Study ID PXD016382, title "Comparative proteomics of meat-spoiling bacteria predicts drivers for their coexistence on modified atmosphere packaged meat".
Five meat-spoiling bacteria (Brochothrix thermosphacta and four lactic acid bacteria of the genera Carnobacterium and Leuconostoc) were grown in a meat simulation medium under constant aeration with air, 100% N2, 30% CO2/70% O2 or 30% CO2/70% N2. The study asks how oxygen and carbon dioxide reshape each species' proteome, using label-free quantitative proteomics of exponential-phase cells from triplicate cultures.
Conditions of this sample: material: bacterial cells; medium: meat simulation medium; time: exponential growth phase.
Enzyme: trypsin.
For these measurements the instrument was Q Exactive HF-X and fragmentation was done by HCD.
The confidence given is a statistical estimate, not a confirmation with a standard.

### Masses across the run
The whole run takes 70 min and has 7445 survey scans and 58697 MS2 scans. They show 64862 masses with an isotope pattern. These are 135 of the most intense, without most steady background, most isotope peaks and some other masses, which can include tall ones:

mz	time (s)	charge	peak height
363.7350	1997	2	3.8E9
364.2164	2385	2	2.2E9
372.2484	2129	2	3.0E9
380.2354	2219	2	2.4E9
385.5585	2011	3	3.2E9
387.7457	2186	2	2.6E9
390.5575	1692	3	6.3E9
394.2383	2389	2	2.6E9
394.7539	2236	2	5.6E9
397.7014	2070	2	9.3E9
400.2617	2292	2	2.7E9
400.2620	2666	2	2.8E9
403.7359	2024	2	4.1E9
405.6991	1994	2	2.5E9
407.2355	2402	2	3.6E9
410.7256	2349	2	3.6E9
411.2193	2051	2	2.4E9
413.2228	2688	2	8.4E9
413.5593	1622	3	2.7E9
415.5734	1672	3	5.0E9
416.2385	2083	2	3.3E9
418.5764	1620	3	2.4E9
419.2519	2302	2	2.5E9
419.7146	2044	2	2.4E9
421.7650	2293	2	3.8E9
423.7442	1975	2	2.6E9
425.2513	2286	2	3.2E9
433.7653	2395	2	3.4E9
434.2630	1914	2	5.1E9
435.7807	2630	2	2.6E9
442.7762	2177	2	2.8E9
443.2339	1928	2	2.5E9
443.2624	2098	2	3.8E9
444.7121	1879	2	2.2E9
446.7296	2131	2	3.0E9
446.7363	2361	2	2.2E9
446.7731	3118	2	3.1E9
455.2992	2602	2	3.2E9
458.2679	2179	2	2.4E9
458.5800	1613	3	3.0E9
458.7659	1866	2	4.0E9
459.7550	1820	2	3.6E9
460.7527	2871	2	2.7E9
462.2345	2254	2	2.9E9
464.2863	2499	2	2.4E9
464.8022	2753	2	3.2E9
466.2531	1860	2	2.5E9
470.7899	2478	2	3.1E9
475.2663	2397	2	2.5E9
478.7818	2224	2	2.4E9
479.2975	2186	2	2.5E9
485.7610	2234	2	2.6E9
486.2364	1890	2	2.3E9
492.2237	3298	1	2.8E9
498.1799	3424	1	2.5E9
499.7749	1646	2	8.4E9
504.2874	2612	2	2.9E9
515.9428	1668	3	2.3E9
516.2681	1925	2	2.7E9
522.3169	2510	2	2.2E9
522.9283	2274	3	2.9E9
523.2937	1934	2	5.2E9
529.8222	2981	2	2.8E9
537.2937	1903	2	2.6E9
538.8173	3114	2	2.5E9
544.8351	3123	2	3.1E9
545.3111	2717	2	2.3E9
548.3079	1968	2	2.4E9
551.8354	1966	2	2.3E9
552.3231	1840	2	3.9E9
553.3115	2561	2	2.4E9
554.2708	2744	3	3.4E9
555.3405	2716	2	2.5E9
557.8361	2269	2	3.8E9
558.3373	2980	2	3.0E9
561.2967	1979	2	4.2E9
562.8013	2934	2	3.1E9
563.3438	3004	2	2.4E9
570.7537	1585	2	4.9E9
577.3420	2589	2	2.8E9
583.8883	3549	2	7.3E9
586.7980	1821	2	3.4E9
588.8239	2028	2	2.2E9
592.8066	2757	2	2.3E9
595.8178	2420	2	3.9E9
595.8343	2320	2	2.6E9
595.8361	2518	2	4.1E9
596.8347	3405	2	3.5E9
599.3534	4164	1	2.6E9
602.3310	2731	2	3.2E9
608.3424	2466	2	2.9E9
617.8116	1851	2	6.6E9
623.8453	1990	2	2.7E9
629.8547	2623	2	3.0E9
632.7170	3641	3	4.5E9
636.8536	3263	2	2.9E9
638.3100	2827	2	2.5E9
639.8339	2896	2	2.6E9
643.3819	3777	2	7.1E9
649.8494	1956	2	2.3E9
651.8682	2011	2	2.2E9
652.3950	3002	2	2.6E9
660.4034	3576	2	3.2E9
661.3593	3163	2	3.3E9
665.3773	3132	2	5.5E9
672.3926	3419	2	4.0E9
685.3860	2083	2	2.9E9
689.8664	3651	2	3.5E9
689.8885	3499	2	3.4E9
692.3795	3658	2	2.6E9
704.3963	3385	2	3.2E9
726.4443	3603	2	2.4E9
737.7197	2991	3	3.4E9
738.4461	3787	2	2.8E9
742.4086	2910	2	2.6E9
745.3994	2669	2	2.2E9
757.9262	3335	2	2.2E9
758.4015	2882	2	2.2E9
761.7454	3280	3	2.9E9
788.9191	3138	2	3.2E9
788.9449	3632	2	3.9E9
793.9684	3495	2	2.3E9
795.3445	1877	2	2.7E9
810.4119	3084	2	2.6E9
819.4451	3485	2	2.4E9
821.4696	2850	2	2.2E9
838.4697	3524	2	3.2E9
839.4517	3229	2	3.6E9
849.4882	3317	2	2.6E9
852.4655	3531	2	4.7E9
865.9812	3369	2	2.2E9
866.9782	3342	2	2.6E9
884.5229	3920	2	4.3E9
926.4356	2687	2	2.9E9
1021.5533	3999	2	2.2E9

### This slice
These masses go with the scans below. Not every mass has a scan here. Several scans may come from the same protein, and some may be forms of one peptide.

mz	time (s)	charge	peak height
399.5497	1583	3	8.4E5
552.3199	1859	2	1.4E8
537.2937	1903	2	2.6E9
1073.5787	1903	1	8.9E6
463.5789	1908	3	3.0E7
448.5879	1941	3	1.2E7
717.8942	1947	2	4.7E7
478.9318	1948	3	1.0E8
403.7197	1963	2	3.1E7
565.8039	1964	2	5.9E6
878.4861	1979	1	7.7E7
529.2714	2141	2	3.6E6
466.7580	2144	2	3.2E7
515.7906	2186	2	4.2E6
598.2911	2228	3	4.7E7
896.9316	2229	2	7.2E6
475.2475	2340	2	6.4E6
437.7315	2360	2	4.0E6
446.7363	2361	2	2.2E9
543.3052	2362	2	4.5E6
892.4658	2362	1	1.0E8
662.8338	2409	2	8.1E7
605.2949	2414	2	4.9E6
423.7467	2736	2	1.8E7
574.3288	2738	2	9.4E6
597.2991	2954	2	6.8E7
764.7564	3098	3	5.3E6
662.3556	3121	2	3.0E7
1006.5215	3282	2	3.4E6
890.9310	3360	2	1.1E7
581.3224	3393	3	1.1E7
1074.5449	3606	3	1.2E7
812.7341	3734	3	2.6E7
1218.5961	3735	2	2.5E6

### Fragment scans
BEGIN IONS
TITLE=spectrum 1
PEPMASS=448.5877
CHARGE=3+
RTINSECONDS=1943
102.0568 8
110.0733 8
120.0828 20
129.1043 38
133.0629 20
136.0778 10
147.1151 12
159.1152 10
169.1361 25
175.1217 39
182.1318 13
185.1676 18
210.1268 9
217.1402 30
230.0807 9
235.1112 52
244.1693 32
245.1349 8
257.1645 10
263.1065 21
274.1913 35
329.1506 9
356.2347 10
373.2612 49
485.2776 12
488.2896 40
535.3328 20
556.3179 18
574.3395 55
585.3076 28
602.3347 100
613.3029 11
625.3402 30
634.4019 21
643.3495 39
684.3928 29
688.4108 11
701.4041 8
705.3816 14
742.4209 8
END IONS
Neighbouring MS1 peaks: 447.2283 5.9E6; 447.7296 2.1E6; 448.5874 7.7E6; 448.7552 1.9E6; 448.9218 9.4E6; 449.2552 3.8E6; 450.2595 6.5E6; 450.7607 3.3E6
Peak labels:
mz,ion
175.1217,y1 +R
274.1913,y2 +V
373.2612,y3 +V
488.2896,y4 +D
602.3347,y5 +N
701.4041,y6 +V
257.1645,b2 +KQ
356.2347,b3 +V
485.2776,b4 +E
556.3179,b5 +A
643.3495,b6 +S
742.4209,b7 +V
585.3076,y5-NH3
120.0828,b2-H2O(2+)
625.3402,b6-H2O
230.0807,internal ND
329.1506,internal VND
102.0568,immonium E
Proposed peptide: KQVEASVNDVVR
Probability: 0.99

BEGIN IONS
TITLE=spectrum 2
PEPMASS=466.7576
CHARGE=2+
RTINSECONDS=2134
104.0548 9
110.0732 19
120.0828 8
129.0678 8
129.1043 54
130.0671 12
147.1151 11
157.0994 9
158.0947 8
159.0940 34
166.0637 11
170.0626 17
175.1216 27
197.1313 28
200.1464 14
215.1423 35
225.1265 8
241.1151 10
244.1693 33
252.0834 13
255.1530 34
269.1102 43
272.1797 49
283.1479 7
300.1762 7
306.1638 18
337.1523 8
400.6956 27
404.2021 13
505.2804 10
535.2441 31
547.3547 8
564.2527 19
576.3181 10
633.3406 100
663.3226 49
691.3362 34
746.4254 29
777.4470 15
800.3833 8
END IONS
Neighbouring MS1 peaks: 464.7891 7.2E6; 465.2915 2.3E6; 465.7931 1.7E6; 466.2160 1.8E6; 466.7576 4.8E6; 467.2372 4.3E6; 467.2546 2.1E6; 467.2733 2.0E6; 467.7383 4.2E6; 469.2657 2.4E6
Peak labels:
mz,ion
175.1216,y1 +R
505.2804,y5
576.3181,y6 +A
633.3406,y7 +G
746.4254,y8 +L
300.1762,b2 +WL
158.0947,y1-NH3
272.1797,a2
159.0940,immonium W
Proposed peptide: WLGASATAR
Probability: 0.99

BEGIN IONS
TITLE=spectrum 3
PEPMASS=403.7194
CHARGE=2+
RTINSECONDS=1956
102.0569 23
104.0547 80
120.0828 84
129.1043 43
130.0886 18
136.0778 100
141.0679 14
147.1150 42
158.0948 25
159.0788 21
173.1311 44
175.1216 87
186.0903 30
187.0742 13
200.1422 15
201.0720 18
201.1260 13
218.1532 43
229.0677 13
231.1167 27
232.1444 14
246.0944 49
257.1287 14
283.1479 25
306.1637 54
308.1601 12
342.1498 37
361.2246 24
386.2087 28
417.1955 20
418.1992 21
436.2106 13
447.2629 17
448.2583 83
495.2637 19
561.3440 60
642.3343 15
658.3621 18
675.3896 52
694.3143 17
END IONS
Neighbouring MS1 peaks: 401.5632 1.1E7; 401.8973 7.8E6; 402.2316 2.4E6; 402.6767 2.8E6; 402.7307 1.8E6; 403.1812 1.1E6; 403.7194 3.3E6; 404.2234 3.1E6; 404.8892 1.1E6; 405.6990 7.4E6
Peak labels:
mz,ion
175.1216,y1 +R
361.2246,y3 +SV
448.2583,y4 +S
561.3440,y5 +I
675.3896,y6 +N
246.0944,b2 +MN
158.0948,y1-NH3
658.3621,y6-NH3
229.0677,b2-NH3
342.1498,b3-NH3
104.0547,immonium M
Proposed peptide: MNISSVR
Probability: 0.99

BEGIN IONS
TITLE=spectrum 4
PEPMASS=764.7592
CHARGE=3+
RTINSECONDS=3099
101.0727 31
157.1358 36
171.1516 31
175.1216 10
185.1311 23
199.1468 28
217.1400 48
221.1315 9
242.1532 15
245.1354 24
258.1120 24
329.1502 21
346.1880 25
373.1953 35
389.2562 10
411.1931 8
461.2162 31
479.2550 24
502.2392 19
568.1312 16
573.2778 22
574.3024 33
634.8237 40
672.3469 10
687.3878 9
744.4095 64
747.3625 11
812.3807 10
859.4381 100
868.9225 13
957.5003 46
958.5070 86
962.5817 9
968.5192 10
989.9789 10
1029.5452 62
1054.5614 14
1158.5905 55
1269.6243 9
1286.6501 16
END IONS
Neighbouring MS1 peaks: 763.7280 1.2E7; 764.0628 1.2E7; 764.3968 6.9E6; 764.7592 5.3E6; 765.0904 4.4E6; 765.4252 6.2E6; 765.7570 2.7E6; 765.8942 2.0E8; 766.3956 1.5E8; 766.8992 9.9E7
Peak labels:
mz,ion
957.5003,y8
479.2550,y8(2+)
968.5192,y18(2+)
1054.5614,y20(2+) +TA
185.1311,b2 +AL
157.1358,a2
Proposed peptide: ALTASAGIEHGTLIPDEELNIK
Probability: 0.60

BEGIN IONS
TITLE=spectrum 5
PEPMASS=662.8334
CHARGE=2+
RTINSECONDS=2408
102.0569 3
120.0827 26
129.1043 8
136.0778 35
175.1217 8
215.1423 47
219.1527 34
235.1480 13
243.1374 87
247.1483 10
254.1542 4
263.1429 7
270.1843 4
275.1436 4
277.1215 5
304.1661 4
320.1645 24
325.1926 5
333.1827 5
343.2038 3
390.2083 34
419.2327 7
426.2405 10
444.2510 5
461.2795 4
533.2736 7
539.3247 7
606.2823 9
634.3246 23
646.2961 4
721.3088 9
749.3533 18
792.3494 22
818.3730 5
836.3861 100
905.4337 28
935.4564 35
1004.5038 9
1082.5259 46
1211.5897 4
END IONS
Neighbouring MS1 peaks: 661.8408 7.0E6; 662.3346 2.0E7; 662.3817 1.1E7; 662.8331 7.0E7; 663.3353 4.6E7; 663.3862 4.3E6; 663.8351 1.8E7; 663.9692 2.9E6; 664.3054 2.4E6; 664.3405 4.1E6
Peak labels:
mz,ion
175.1217,y1 +R
304.1661,y2 +E
533.2736,y4 +TQ
634.3246,y5 +T
749.3533,y6 +D
836.3861,y7 +S
935.4564,y8 +V
1082.5259,y9 +F
243.1374,b2 +LE
390.2083,b3 +F
818.3730,y7-H2O
215.1423,a2
219.1527,internal FV-CO
247.1483,internal FV
277.1215,internal EF
102.0569,immonium E
120.0827,immonium F
Proposed peptide: LEFVSDTTQER
Probability: 0.99
Probably co-isolated: GVYVLADSGEGEK, 2+, precursor 662.34. Ions: b3 320.1645, y3 333.1827, b4 419.2327, y6 606.2823, y7 721.3088, y8 792.3494, y9 905.4337, y10 1004.5038

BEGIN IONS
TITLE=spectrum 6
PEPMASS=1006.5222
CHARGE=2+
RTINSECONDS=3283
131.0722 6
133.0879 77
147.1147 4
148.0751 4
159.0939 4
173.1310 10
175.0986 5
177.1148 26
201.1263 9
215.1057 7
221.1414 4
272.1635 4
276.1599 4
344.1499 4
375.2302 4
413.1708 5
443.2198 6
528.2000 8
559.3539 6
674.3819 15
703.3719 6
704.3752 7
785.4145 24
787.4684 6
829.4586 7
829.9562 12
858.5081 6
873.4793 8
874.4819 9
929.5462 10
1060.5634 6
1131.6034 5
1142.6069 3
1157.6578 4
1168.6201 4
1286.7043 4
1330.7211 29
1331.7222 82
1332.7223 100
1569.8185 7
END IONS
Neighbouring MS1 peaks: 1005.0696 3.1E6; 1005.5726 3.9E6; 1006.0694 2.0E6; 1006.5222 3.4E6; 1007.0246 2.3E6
Peak labels:
mz,ion
147.1147,y1 +K
276.1599,y2 +E
375.2302,y3 +V
559.3539,y5 +AL
674.3819,y6 +N(deam)
787.4684,y7 +I
858.5081,y8 +A
929.5462,y9 +A
1157.6578,y11 +DI
1286.7043,y12 +E
1569.8185,y15 +PGE
785.4145,y15(2+)
215.1057,b2 +VD
443.2198,b4 +LD
Proposed peptide: VDLDPGEEDIAAIN(deam)ALVEK
Probability: 0.99

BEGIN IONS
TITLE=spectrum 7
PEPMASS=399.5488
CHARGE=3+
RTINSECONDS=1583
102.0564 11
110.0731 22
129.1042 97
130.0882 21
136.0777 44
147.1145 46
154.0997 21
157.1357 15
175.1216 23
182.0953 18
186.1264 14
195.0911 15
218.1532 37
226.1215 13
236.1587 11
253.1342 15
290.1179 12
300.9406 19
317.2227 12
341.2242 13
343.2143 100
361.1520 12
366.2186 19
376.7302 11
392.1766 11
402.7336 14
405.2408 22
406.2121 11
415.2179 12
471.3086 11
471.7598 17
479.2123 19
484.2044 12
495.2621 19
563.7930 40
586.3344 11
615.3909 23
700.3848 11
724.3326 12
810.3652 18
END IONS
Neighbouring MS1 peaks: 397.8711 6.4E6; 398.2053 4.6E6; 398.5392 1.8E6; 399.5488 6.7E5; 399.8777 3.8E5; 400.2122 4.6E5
Peak labels: none made
Proposed peptide: not identified

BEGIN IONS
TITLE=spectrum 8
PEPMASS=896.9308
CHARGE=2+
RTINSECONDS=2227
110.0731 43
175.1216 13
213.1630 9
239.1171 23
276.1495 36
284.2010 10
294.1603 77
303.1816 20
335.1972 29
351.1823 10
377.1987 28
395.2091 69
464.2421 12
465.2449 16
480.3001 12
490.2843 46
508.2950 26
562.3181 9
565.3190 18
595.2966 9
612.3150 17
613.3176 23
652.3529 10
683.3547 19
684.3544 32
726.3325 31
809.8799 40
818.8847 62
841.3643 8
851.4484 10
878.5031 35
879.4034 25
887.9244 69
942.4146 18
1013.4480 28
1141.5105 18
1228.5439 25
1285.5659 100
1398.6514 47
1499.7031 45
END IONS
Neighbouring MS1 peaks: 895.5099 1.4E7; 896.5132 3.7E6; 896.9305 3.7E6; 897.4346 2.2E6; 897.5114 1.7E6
Peak labels:
mz,ion
175.1216,y1 +R
303.1816,y3 +GA
595.2966,y5 +YE
726.3325,y6 +M
841.3643,y7 +D
942.4146,y8 +T
1013.4480,y9 +A
1141.5105,y10 +Q
1228.5439,y11 +S
1285.5659,y12 +G
1398.6514,y13 +L
1499.7031,y14 +T
818.8847,y15(2+) +H
294.1603,b3 +GVH
395.2091,b4 +T
508.2950,b5 +L
565.3190,b6 +G
652.3529,b7 +S
851.4484,b9 +QA
809.8799,y15-H2O(2+)
276.1495,b3-H2O
377.1987,b4-H2O
490.2843,b5-H2O
480.3001,a5
887.9244,prec-H2O(2+)
239.1171,internal HT
110.0731,immonium H
Proposed peptide: GVHTLGSQATDMYEGAR
Probability: 0.99

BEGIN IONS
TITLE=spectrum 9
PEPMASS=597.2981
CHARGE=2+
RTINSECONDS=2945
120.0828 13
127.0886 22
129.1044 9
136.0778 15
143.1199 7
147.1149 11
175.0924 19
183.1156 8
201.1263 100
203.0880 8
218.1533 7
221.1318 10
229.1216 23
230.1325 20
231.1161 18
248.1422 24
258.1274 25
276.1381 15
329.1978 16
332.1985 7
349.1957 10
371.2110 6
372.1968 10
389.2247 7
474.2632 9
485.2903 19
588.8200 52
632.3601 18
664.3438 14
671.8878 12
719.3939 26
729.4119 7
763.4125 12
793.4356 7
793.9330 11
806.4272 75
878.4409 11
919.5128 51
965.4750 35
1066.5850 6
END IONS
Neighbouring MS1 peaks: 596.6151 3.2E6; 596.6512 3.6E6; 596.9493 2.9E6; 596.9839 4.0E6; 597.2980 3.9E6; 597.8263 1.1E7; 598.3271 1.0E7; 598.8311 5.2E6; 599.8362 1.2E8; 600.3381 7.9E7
Peak labels:
mz,ion
147.1149,y1 +K
218.1533,y2 +A
349.1957,y3 +M
664.3438,y6 +DSI
763.4125,y7 +V
878.4409,y8 +D
965.4750,y9 +S
229.1216,b2 +DL
129.1044,y1-H2O
201.1263,a2
Proposed peptide: DLSDVDSIMAK
Probability: 0.99

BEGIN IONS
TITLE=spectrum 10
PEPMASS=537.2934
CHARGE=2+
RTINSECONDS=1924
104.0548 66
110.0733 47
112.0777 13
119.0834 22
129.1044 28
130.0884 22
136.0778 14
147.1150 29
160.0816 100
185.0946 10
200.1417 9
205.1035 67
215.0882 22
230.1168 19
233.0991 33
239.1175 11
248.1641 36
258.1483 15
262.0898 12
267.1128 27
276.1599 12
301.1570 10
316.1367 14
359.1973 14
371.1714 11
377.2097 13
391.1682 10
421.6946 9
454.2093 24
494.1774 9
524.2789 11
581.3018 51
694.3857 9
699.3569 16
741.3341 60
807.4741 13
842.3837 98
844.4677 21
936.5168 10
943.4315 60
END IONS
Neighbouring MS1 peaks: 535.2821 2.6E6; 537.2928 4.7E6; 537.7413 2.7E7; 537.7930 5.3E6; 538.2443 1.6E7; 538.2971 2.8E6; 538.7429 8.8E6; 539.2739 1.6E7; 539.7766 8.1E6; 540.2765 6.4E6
Peak labels:
mz,ion
147.1150,y1 +K
276.1599,y2 +E
694.3857,y6
807.4741,y7 +I
936.5168,y8 +E
267.1128,b2 +HE
699.3569,b6
129.1044,y1-H2O
130.0884,y1-NH3
258.1483,y2-H2O
239.1175,a2
110.0733,immonium H
136.0778,immonium Y
Proposed peptide: HEIVGYVEK
Probability: 0.99
Probably co-isolated: MTTC(cam)GFETK, 2+, precursor 537.74. Ions: b2 233.0991, y2 248.1641, y3 377.2097, b4 494.1774, y4 524.2789, y5 581.3018, y6 741.3341, y7 842.3837, y8 943.4315

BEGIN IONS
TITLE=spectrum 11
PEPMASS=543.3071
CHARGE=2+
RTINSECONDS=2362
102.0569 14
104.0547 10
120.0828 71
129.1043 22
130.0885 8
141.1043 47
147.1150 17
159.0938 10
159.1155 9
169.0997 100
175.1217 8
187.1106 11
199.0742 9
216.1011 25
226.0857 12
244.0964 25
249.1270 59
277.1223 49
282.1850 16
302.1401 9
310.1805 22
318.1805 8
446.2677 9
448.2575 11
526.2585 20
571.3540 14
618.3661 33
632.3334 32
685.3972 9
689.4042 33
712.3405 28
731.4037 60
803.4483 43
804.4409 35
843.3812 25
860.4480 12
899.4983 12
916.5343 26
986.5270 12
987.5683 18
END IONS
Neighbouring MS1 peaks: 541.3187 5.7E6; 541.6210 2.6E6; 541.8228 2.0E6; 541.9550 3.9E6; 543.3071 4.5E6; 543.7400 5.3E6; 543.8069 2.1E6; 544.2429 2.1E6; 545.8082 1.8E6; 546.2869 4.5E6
Peak labels:
mz,ion
147.1150,y1 +K
571.3540,y5
685.3972,y6 +N
899.4983,y8 +DV
986.5270,y9 +S
187.1106,b2 +VS
302.1401,b3 +D
129.1043,y1-H2O
130.0885,y1-NH3
169.0997,b2-H2O
159.1155,a2
Proposed peptide: VSDVNPVDLK
Probability: 0.90

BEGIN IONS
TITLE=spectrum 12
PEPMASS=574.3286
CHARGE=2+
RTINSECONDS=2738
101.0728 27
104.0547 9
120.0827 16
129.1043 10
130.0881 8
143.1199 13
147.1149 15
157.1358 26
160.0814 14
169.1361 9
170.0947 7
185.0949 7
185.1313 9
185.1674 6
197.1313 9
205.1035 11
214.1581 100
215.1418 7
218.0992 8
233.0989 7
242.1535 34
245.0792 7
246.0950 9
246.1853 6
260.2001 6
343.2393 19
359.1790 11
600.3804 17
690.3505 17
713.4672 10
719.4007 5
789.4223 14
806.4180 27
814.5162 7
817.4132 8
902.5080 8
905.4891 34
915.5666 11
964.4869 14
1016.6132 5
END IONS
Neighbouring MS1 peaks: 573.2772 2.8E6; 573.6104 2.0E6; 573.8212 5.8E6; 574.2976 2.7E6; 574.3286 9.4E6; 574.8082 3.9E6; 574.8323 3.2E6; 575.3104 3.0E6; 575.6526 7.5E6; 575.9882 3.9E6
Peak labels:
mz,ion
147.1149,y1 +K
246.1853,y2 +V
343.2393,y3 +P
600.3804,y6 +GSL
713.4672,y7 +L
814.5162,y8 +T
915.5666,y9 +T
1016.6132,y10 +T
233.0989,b2 +MT
129.1043,y1-H2O
130.0881,y1-NH3
205.1035,a2
104.0547,immonium M
Proposed peptide: MTTTLGSLPVK
Probability: 0.90

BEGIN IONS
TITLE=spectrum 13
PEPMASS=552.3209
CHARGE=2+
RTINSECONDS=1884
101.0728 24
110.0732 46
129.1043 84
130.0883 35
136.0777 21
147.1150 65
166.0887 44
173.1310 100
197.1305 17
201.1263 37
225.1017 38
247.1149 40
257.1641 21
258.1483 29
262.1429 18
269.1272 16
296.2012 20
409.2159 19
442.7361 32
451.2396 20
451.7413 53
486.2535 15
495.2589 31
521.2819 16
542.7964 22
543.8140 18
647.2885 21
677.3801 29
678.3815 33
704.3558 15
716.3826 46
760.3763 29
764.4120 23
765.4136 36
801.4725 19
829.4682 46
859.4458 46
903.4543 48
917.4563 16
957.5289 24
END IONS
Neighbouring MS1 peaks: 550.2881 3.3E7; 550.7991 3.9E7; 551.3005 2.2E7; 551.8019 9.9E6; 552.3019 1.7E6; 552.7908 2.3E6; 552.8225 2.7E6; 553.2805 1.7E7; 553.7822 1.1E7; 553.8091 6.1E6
Peak labels:
mz,ion
147.1150,y1 +K
716.3826,b6
829.4682,b7 +L
957.5289,b8 +Q
130.0883,y1-NH3
258.1483,y2-NH3
269.1272,b2-NH3
136.0777,immonium Y
Proposed peptide: ERPVYALQK
Probability: 0.90

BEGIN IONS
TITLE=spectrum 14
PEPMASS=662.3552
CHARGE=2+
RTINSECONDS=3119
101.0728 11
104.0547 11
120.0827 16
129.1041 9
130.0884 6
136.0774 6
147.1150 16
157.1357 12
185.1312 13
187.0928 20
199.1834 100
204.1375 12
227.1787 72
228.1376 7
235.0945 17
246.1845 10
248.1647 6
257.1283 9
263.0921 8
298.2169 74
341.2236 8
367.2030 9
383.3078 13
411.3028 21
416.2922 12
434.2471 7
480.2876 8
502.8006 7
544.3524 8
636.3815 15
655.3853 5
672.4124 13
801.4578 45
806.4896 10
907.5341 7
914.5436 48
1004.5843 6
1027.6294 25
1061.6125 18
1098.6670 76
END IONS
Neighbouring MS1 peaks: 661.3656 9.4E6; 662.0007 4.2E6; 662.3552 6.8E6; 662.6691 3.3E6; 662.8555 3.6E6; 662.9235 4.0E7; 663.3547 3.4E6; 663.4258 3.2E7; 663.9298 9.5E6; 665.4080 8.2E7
Peak labels:
mz,ion
147.1150,y1 +K
204.1375,y2 +G
367.2030,y3 +Y
480.2876,y4 +L
636.3815,y6 +GV
806.4896,y8 +GI
907.5341,y9 +T
1004.5843,y10 +P
502.8006,y10(2+)
1061.6125,y11 +G
263.0921,b2 +MM
129.1041,y1-H2O
130.0884,y1-NH3
235.0945,a2
104.0547,immonium M
136.0774,immonium Y
Proposed peptide: MMGPTGIGVLYGK
Probability: 0.99
Probably co-isolated: IIALIEQQGIVK, 2+, precursor 662.92. Ions: b2 227.1787, y2 246.1845, b3 298.2169, b4 411.3028, y4 416.2922, y5 544.3524, y6 672.4124, y7 801.4578, y8 914.5436, y9 1027.6294, y10 1098.6670

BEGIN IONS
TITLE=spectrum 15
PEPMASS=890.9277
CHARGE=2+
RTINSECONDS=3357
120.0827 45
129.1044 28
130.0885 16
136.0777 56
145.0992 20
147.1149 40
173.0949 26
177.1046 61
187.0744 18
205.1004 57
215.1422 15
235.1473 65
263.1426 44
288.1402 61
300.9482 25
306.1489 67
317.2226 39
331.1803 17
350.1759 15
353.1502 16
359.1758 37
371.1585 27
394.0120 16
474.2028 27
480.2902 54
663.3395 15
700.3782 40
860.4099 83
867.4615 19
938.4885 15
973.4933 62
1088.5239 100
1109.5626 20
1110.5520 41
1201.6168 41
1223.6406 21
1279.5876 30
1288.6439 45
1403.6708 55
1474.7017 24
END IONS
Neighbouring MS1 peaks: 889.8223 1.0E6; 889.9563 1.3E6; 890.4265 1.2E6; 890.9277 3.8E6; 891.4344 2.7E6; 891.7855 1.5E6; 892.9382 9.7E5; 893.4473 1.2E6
Peak labels:
mz,ion
147.1149,y1 +K
317.2226,y3 +GL
480.2902,y4 +Y
700.3782,y6 +GY
860.4099,y7 +C(cam)
973.4933,y8 +I
1088.5239,y9 +D
1201.6168,y10 +L
1288.6439,y11 +S
1403.6708,y12 +D
1474.7017,y13 +A
205.1004,b2 +GF
306.1489,b3 +T
129.1044,y1-H2O
130.0885,y1-NH3
288.1402,b3-H2O
359.1758,b4-H2O
474.2028,b5-H2O
177.1046,a2
145.0992,internal TA-CO
173.0949,internal TA
187.0744,internal AD
120.0827,immonium F
136.0777,immonium Y
Proposed peptide: GFTADSLDIC(cam)GYYGLK picked at isotope +1
Probability: 0.90

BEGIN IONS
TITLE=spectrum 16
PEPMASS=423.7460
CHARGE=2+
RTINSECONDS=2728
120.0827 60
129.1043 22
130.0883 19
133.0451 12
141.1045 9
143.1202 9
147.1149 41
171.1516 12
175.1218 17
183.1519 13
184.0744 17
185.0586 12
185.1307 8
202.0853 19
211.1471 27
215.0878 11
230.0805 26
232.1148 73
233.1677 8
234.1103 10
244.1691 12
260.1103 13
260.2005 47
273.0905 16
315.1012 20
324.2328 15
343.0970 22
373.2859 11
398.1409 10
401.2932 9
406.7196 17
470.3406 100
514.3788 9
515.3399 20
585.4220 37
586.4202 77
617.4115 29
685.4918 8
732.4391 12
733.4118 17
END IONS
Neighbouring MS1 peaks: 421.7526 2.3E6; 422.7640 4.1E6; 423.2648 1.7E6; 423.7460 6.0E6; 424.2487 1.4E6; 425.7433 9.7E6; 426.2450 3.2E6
Peak labels:
mz,ion
147.1149,y1 +K
260.2005,y2 +L
373.2859,y3 +I
470.3406,y4 +P
617.4115,y5 +F
732.4391,y6 +D
230.0805,b2 +ND
129.1043,y1-H2O
130.0883,y1-NH3
202.0853,a2
324.2328,internal PIL
120.0827,immonium F
Proposed peptide: NDFPILK
Probability: 0.99

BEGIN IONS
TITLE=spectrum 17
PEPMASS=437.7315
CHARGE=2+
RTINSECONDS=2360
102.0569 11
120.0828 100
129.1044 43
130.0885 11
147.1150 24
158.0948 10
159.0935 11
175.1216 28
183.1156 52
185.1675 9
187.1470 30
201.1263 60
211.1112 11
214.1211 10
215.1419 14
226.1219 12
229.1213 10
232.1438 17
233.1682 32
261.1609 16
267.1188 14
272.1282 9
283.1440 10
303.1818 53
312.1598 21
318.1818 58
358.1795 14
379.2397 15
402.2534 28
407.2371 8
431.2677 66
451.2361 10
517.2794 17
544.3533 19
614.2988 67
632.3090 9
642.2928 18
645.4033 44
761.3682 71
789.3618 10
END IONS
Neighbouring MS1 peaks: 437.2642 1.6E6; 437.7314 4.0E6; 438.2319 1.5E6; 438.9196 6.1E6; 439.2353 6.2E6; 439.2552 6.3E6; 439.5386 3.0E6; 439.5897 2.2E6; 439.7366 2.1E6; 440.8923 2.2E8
Peak labels:
mz,ion
175.1216,y1 +R
232.1438,y2 +G
303.1818,y3 +A
402.2534,y4 +V
517.2794,y5 +D
614.2988,y6 +D(-h2o)
761.3682,y7 +F
261.1609,b2 +LF
358.1795,b3 +D(-h2o)
158.0948,y1-NH3
233.1682,a2
120.0828,immonium F
Proposed peptide: LFD(-h2o)DVAGR
Probability: 0.90

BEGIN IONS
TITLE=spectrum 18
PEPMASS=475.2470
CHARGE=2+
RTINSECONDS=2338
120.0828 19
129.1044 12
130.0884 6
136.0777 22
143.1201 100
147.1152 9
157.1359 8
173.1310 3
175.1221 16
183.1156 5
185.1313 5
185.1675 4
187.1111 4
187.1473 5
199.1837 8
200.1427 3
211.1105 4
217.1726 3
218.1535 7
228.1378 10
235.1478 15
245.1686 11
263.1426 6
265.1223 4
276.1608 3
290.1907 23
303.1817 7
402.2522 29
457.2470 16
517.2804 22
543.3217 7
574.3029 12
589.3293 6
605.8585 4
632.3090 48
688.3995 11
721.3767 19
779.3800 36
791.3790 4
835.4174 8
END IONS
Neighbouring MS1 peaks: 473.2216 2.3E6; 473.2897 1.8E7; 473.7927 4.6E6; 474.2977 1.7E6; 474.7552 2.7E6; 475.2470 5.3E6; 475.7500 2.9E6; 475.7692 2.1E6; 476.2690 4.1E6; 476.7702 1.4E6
Compared with scan 17, this peptide measures about 75.03 Da heavier. Shared peaks include that scan's y1, y3, y4 and y5.
Peak labels:
mz,ion
175.1221,y1 +R
303.1817,y3 +AG
402.2522,y4 +V
517.2804,y5 +D
632.3090,y6 +D
779.3800,y7 +F
143.1201,a1
290.1907,a2
228.1378,internal VAG
120.0828,immonium F
Proposed peptide: (cam)-LFDDVAGR
Probability: 0.85

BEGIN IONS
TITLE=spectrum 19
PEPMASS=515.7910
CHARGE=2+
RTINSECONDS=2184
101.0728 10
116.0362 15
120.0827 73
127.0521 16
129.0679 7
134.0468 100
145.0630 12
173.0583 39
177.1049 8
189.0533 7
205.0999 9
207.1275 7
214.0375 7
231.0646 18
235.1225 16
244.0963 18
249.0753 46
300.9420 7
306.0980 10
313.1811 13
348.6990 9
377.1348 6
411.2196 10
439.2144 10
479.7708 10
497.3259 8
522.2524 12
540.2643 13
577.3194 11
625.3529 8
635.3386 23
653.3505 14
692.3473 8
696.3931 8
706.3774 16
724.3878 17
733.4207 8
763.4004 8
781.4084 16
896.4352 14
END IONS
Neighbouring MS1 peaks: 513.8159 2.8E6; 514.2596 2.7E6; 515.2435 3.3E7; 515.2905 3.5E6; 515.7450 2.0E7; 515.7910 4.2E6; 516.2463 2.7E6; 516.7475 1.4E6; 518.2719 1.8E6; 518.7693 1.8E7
Peak labels:
mz,ion
733.4207,y7
479.7708,y9(2+) +PQ
Proposed peptide: APQLSTDGLK picked at isotope +1
Probability: 0.40

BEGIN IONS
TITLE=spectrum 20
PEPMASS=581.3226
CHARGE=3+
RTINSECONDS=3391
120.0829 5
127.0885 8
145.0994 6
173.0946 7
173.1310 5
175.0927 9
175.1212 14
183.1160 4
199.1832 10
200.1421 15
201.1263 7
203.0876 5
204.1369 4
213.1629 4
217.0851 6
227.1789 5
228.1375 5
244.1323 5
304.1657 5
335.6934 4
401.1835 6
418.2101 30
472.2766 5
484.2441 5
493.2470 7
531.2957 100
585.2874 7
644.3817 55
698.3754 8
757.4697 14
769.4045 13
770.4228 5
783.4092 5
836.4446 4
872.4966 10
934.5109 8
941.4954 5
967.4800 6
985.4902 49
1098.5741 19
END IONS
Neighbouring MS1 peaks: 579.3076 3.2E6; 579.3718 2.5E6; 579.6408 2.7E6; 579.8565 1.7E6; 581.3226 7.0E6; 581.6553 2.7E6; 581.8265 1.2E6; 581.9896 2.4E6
Peak labels:
mz,ion
175.1212,y1 +R
304.1657,y2 +E
418.2101,y3 +N
531.2957,y4 +I
644.3817,y5 +I
757.4697,y6 +L
872.4966,y7 +D
585.2874,b5
698.3754,b6 +L
985.4902,b9 +ATD
493.2470,b9(2+)
1098.5741,b10 +L
401.1835,y3-NH3
967.4800,b9-H2O
484.2441,b9-H2O(2+)
145.0994,internal AT-CO
173.0946,internal AT
199.1832,internal LI-CO
200.1421,internal IN-CO
217.0851,internal TD
227.1789,internal LI
228.1375,internal IN
Proposed peptide: AM(ox)LRD(-h2o)LATDLIINER
Probability: 0.85

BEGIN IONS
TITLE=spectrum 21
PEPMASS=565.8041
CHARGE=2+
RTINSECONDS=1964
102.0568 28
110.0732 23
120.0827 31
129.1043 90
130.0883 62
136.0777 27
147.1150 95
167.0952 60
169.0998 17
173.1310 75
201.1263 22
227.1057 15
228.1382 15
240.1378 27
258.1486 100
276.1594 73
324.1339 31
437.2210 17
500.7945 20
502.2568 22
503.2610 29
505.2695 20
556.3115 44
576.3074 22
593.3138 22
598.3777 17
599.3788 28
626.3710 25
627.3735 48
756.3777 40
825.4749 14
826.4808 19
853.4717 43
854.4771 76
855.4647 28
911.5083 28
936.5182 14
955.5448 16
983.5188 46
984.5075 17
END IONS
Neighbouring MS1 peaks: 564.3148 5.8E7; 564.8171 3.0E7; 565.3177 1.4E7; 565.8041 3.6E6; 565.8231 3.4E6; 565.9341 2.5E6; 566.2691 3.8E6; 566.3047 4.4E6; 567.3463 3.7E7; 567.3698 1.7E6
Relative to scan 10, the neutral mass is about 57.02 Da heavier. Recurring here: that scan's y1, y2 and y8. Moved by the same mass: scan 10's b2 to 324.1339, b6 to 756.3777.
Peak labels:
mz,ion
147.1150,y1 +K
276.1594,y2 +E
936.5182,y8
324.1339,b2 +(cam)-HE
437.2210,b3 +I
593.3138,b5 +VG
756.3777,b6 +Y
129.1043,y1-H2O
130.0883,y1-NH3
258.1486,y2-H2O
167.0952,a1
102.0568,immonium E
110.0732,immonium H
136.0777,immonium Y
Proposed peptide: (cam)-HEIVGYVEK
Probability: 0.50
Also possible: H(cam)EIVGYVEK [0.40]

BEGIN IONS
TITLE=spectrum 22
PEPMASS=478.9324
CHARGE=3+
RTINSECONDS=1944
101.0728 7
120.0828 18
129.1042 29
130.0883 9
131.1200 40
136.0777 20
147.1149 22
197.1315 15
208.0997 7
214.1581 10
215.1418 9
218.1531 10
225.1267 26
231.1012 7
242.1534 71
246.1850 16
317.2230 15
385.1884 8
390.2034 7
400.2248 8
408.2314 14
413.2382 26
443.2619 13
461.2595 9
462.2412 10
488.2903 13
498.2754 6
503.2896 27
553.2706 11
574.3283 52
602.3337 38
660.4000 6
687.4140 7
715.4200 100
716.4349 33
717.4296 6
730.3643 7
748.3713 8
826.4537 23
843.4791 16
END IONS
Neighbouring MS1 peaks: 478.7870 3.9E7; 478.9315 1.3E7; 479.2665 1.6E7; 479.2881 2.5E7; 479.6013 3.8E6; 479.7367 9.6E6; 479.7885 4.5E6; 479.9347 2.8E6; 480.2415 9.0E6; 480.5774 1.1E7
Peak labels:
mz,ion
147.1149,y1 +K
317.2230,y3 +GI
503.2896,y5 +GE
574.3283,y6 +A
687.4140,y7 +I
748.3713,b7
129.1042,y1-H2O
130.0883,y1-NH3
730.3643,b7-H2O
242.1534,internal IAG
101.0728,immonium Q
120.0828,immonium F
Proposed peptide: FKEQGGTIAGEGIK
Probability: 0.90

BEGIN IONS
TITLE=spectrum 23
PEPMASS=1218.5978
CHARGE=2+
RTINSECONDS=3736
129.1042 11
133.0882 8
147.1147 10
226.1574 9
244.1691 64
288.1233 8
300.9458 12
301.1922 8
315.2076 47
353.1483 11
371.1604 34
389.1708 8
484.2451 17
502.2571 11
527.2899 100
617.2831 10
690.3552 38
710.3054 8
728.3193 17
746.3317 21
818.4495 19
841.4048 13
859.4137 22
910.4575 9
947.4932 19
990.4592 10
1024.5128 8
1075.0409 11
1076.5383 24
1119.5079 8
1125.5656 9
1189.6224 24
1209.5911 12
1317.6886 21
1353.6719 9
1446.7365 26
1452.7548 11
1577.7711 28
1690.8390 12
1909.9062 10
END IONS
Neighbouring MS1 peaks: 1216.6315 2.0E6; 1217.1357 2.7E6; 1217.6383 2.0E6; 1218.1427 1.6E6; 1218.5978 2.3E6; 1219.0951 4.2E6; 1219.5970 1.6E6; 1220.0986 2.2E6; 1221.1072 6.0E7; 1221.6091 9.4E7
Peak labels:
mz,ion
147.1147,y1 +K
244.1691,y2 +P
315.2076,y3 +A
527.2899,y5 +PD
690.3552,y6 +Y
818.4495,y7 +K
947.4932,y8 +E
1076.5383,y9 +E
1189.6224,y10 +L
1317.6886,y11 +Q
1446.7365,y12 +E
1577.7711,y13 +M
1690.8390,y14 +L
910.4575,y15(2+) +E
1024.5128,y17(2+) +LD
1075.0409,y18(2+) +T
1125.5656,y19(2+) +T
288.1233,b3 +DAT
389.1708,b4 +T
502.2571,b5 +L
617.2831,b6 +D
746.3317,b7 +E
859.4137,b8 +L
990.4592,b9 +M
1119.5079,b10 +E
1909.9062,b16
129.1042,y1-H2O
226.1574,y2-H2O
371.1604,b4-H2O
484.2451,b5-H2O
728.3193,b7-H2O
841.4048,b8-H2O
1209.5911,prec-H2O(2+)
Proposed peptide: DATTLDELMEQLEEKYPDAPK
Probability: 0.99

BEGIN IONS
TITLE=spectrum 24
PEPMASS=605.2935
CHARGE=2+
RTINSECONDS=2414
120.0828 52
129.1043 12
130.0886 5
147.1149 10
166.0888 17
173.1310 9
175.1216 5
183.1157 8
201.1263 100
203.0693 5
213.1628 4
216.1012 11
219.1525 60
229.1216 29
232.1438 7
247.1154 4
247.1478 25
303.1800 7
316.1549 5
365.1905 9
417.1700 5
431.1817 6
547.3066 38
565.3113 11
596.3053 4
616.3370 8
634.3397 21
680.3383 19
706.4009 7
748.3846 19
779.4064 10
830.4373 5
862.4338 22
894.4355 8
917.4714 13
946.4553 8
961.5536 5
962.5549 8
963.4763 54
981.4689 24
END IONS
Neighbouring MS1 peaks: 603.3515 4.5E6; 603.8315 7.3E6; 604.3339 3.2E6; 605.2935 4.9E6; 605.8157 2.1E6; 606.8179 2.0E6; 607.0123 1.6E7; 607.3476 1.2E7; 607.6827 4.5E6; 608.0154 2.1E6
Against scan 9, this peptide measures about 15.99 Da heavier. The peaks in common include that scan's b2 and y1. Moved by the same mass: that scan's y3 to 365.1905, y6 to 680.3383, y7 to 779.4064, y8 to 894.4355, y9 to 981.4689.
Peak labels:
mz,ion
147.1149,y1 +K
365.1905,y3 +M(ox)A
565.3113,y5 +SI
680.3383,y6 +D
779.4064,y7 +V
894.4355,y8 +D
981.4689,y9 +S
229.1216,b2 +DL
316.1549,b3 +S
431.1817,b4 +D
129.1043,y1-H2O
130.0886,y1-NH3
616.3370,y6-CH4SO
830.4373,y8-CH4SO
917.4714,y9-CH4SO
201.1263,a2
417.1700,internal SDVD
Proposed peptide: DLSDVDSIM(ox)AK
Probability: 0.99
Probably co-isolated: FVTNNSPFAGR, 2+, precursor 605.31. Ions: y1 175.1216, y2 232.1438, b2 247.1478, y3 303.1800, y5 547.3066, y6 634.3397, y7 748.3846, y8 862.4338, y9 963.4763

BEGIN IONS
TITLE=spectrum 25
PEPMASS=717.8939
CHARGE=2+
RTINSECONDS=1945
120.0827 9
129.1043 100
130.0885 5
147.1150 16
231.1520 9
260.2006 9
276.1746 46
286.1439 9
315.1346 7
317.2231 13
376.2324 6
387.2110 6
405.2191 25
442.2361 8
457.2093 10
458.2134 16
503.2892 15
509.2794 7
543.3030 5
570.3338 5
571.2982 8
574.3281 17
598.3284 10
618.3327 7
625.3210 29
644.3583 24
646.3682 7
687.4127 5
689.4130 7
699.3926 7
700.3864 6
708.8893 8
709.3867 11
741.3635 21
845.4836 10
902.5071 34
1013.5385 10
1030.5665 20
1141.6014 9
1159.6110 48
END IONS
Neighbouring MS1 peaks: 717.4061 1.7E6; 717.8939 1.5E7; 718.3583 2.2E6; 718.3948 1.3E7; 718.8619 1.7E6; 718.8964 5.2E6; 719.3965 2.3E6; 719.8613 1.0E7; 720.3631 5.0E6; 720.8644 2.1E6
Same neutral mass as scan 22, at another charge and at about the same time. The peaks in common include scan 22's y1, y3, y5, y6 and y7.
Peak labels:
mz,ion
147.1150,y1 +K
260.2006,y2 +I
317.2231,y3 +G
503.2892,y5 +GE
574.3281,y6 +A
687.4127,y7 +I
845.4836,y9 +GT
902.5071,y10 +G
1030.5665,y11 +Q
1159.6110,y12 +E
644.3583,y13(2+) +K
276.1746,b2 +FK
405.2191,b3 +E
129.1043,y1-H2O
130.0885,y1-NH3
1013.5385,y11-NH3
1141.6014,y12-H2O
571.2982,y12-H2O(2+)
387.2110,b3-H2O
708.8893,prec-H2O(2+)
709.3867,prec-NH3(2+)
315.1346,internal EQG
120.0827,immonium F
Proposed peptide: FKEQGGTIAGEGIK
Probability: 0.99

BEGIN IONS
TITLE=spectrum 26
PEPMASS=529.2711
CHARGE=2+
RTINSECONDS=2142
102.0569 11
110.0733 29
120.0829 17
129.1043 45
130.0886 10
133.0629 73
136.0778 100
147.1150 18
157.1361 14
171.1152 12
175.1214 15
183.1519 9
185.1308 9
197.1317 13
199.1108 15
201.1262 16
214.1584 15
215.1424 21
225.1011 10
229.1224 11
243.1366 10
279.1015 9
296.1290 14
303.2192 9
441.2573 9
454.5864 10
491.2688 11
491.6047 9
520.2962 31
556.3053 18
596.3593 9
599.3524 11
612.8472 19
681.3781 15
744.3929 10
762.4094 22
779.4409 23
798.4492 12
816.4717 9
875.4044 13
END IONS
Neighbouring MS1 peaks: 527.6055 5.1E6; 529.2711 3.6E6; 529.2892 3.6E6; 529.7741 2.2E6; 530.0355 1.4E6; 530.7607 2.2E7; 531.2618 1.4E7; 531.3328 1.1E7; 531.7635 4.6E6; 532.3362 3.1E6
Peak labels:
mz,ion
133.0629,y1 +N
296.1290,y2 +Y
762.4094,b6
279.1015,y2-NH3
744.3929,b6-H2O
136.0778,immonium Y
Proposed peptide: KVLEEYYN
Probability: 0.85

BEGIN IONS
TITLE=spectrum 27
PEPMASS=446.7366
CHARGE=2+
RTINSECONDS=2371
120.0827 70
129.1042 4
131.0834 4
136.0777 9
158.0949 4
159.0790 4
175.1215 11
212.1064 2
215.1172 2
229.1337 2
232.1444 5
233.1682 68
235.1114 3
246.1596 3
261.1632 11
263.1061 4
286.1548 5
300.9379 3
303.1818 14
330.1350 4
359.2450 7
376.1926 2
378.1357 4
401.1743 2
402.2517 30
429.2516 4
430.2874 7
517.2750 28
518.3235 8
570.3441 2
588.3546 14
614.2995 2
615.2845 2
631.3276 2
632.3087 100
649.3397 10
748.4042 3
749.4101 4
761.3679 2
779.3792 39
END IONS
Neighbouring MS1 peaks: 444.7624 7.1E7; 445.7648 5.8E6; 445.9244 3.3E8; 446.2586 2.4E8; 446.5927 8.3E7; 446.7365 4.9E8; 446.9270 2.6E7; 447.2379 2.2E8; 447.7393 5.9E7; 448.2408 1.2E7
Compared with scan 18, the neutral mass is about 57.02 Da lighter. Shared peaks include that scan's y1, y3, y4, y5, y6 and y7.
Peak labels:
mz,ion
175.1215,y1 +R
232.1444,y2 +G
303.1818,y3 +A
402.2517,y4 +V
517.2750,y5 +D
632.3087,y6 +D
779.3792,y7 +F
261.1632,b2 +LF
376.1926,b3 +D
158.0949,y1-NH3
215.1172,y2-NH3
286.1548,y3-NH3
614.2995,y6-H2O
615.2845,y6-NH3
761.3679,y7-H2O
233.1682,a2
235.1114,internal FD-CO
263.1061,internal FD
330.1350,internal DDV
378.1357,internal FDD
401.1743,internal DDVA
120.0827,immonium F
Proposed peptide: LFDDVAGR
Probability: 0.99
Probably co-isolated: KGATAYGVASALAR, 3+, precursor 445.92. Ions: y2 246.1596, y3 359.2450, b5 429.2516, y6 588.3546, b7 649.3397, b8 748.4042

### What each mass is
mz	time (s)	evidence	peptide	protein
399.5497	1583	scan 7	no label	-
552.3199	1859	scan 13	ERPVYALQK	rplQ
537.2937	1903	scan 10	HEIVGYVEK	rplQ
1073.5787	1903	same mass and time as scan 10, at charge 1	HEIVGYVEK	rplQ
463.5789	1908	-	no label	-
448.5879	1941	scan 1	KQVEASVNDVVR	PspA/IM30 family protein (A0A1D2LEC2)
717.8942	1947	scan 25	FKEQGGTIAGEGIK	ykuP
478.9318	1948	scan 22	FKEQGGTIAGEGIK	ykuP
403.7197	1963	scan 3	MNISSVR	sufS
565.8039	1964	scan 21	(cam)-HEIVGYVEK (site uncertain)	rplQ
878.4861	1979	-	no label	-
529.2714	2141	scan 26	KVLEEYYN	Penicillin-binding transpeptidase domain-containing protein (A0A1D2KUQ2)
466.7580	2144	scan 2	WLGASATAR	sufS
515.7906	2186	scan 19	APQLSTDGLK picked at isotope +1 (only a guess)	Penicillin-binding transpeptidase domain-containing protein (A0A1D2KUQ2), if the peptide is right
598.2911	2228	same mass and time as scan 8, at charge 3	GVHTLGSQATDMYEGAR	sufS
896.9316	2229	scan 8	GVHTLGSQATDMYEGAR	sufS
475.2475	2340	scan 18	(cam)-LFDDVAGR	rplQ
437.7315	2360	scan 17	LFD(-h2o)DVAGR	rplQ
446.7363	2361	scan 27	LFDDVAGR	rplQ
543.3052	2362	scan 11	VSDVNPVDLK	Penicillin-binding transpeptidase domain-containing protein (A0A1D2KUQ2)
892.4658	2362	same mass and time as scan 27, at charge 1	LFDDVAGR	rplQ
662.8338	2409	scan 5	LEFVSDTTQER	PspA/IM30 family protein (A0A1D2LEC2)
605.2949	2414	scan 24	DLSDVDSIM(ox)AK	PspA/IM30 family protein (A0A1D2LEC2)
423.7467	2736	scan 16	NDFPILK	sufS
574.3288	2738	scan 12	MTTTLGSLPVK	Penicillin-binding transpeptidase domain-containing protein (A0A1D2KUQ2)
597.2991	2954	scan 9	DLSDVDSIMAK	PspA/IM30 family protein (A0A1D2LEC2)
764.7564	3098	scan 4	ALTASAGIEHGTLIPDEELNIK (uncertain)	Penicillin-binding transpeptidase domain-containing protein (A0A1D2KUQ2), if the peptide is right
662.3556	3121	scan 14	MMGPTGIGVLYGK	sufS
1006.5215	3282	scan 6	VDLDPGEEDIAAIN(deam)ALVEK	ykuP
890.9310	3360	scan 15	GFTADSLDIC(cam)GYYGLK picked at isotope +1	5'-3' exonuclease (A0A1D2L3G5)
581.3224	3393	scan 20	AM(ox)LRD(-h2o)LATDLIINER	rplQ
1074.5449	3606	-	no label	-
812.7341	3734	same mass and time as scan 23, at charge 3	DATTLDELMEQLEEKYPDAPK	PspA/IM30 family protein (A0A1D2LEC2)
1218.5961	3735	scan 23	DATTLDELMEQLEEKYPDAPK	PspA/IM30 family protein (A0A1D2LEC2)

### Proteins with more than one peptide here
- Scans 1, 5, 9, 23 and 24: 4 peptides of PspA/IM30 family protein (CNY62_08610, A0A1D2LEC2). These scans cover residues 17-28, 58-68, 156-166 and 206-226 of its 241 residues.
- Scans 2, 3, 8, 14 and 16: 5 peptides of Cysteine desulfurase (sufS, A0A1D2JWC2). These scans cover residues 1-14, 55-71, 225-237 and 371-379 of its 410 residues.
- Scans 6, 22 and 25: 2 peptides of Flavodoxin (ykuP, A0A1D2K8N1). These scans cover residues 109-141 of its 148 residues.
- Scans 10, 13, 17, 18, 20, 21 and 27: 4 peptides of Large ribosomal subunit protein bL17 (rplQ, A0A1D2LJE7). These scans cover residues 15-29, 68-76 and 89-105 of its 136 residues.
- Scans 11, 12 and 26: 3 peptides of Penicillin-binding transpeptidase domain-containing protein (BTBSAS_150067, A0A1D2KUQ2). These scans cover residues 119-129, 392-401 and 597-604 of its 604 residues. Scans 4 and 19 may belong here too.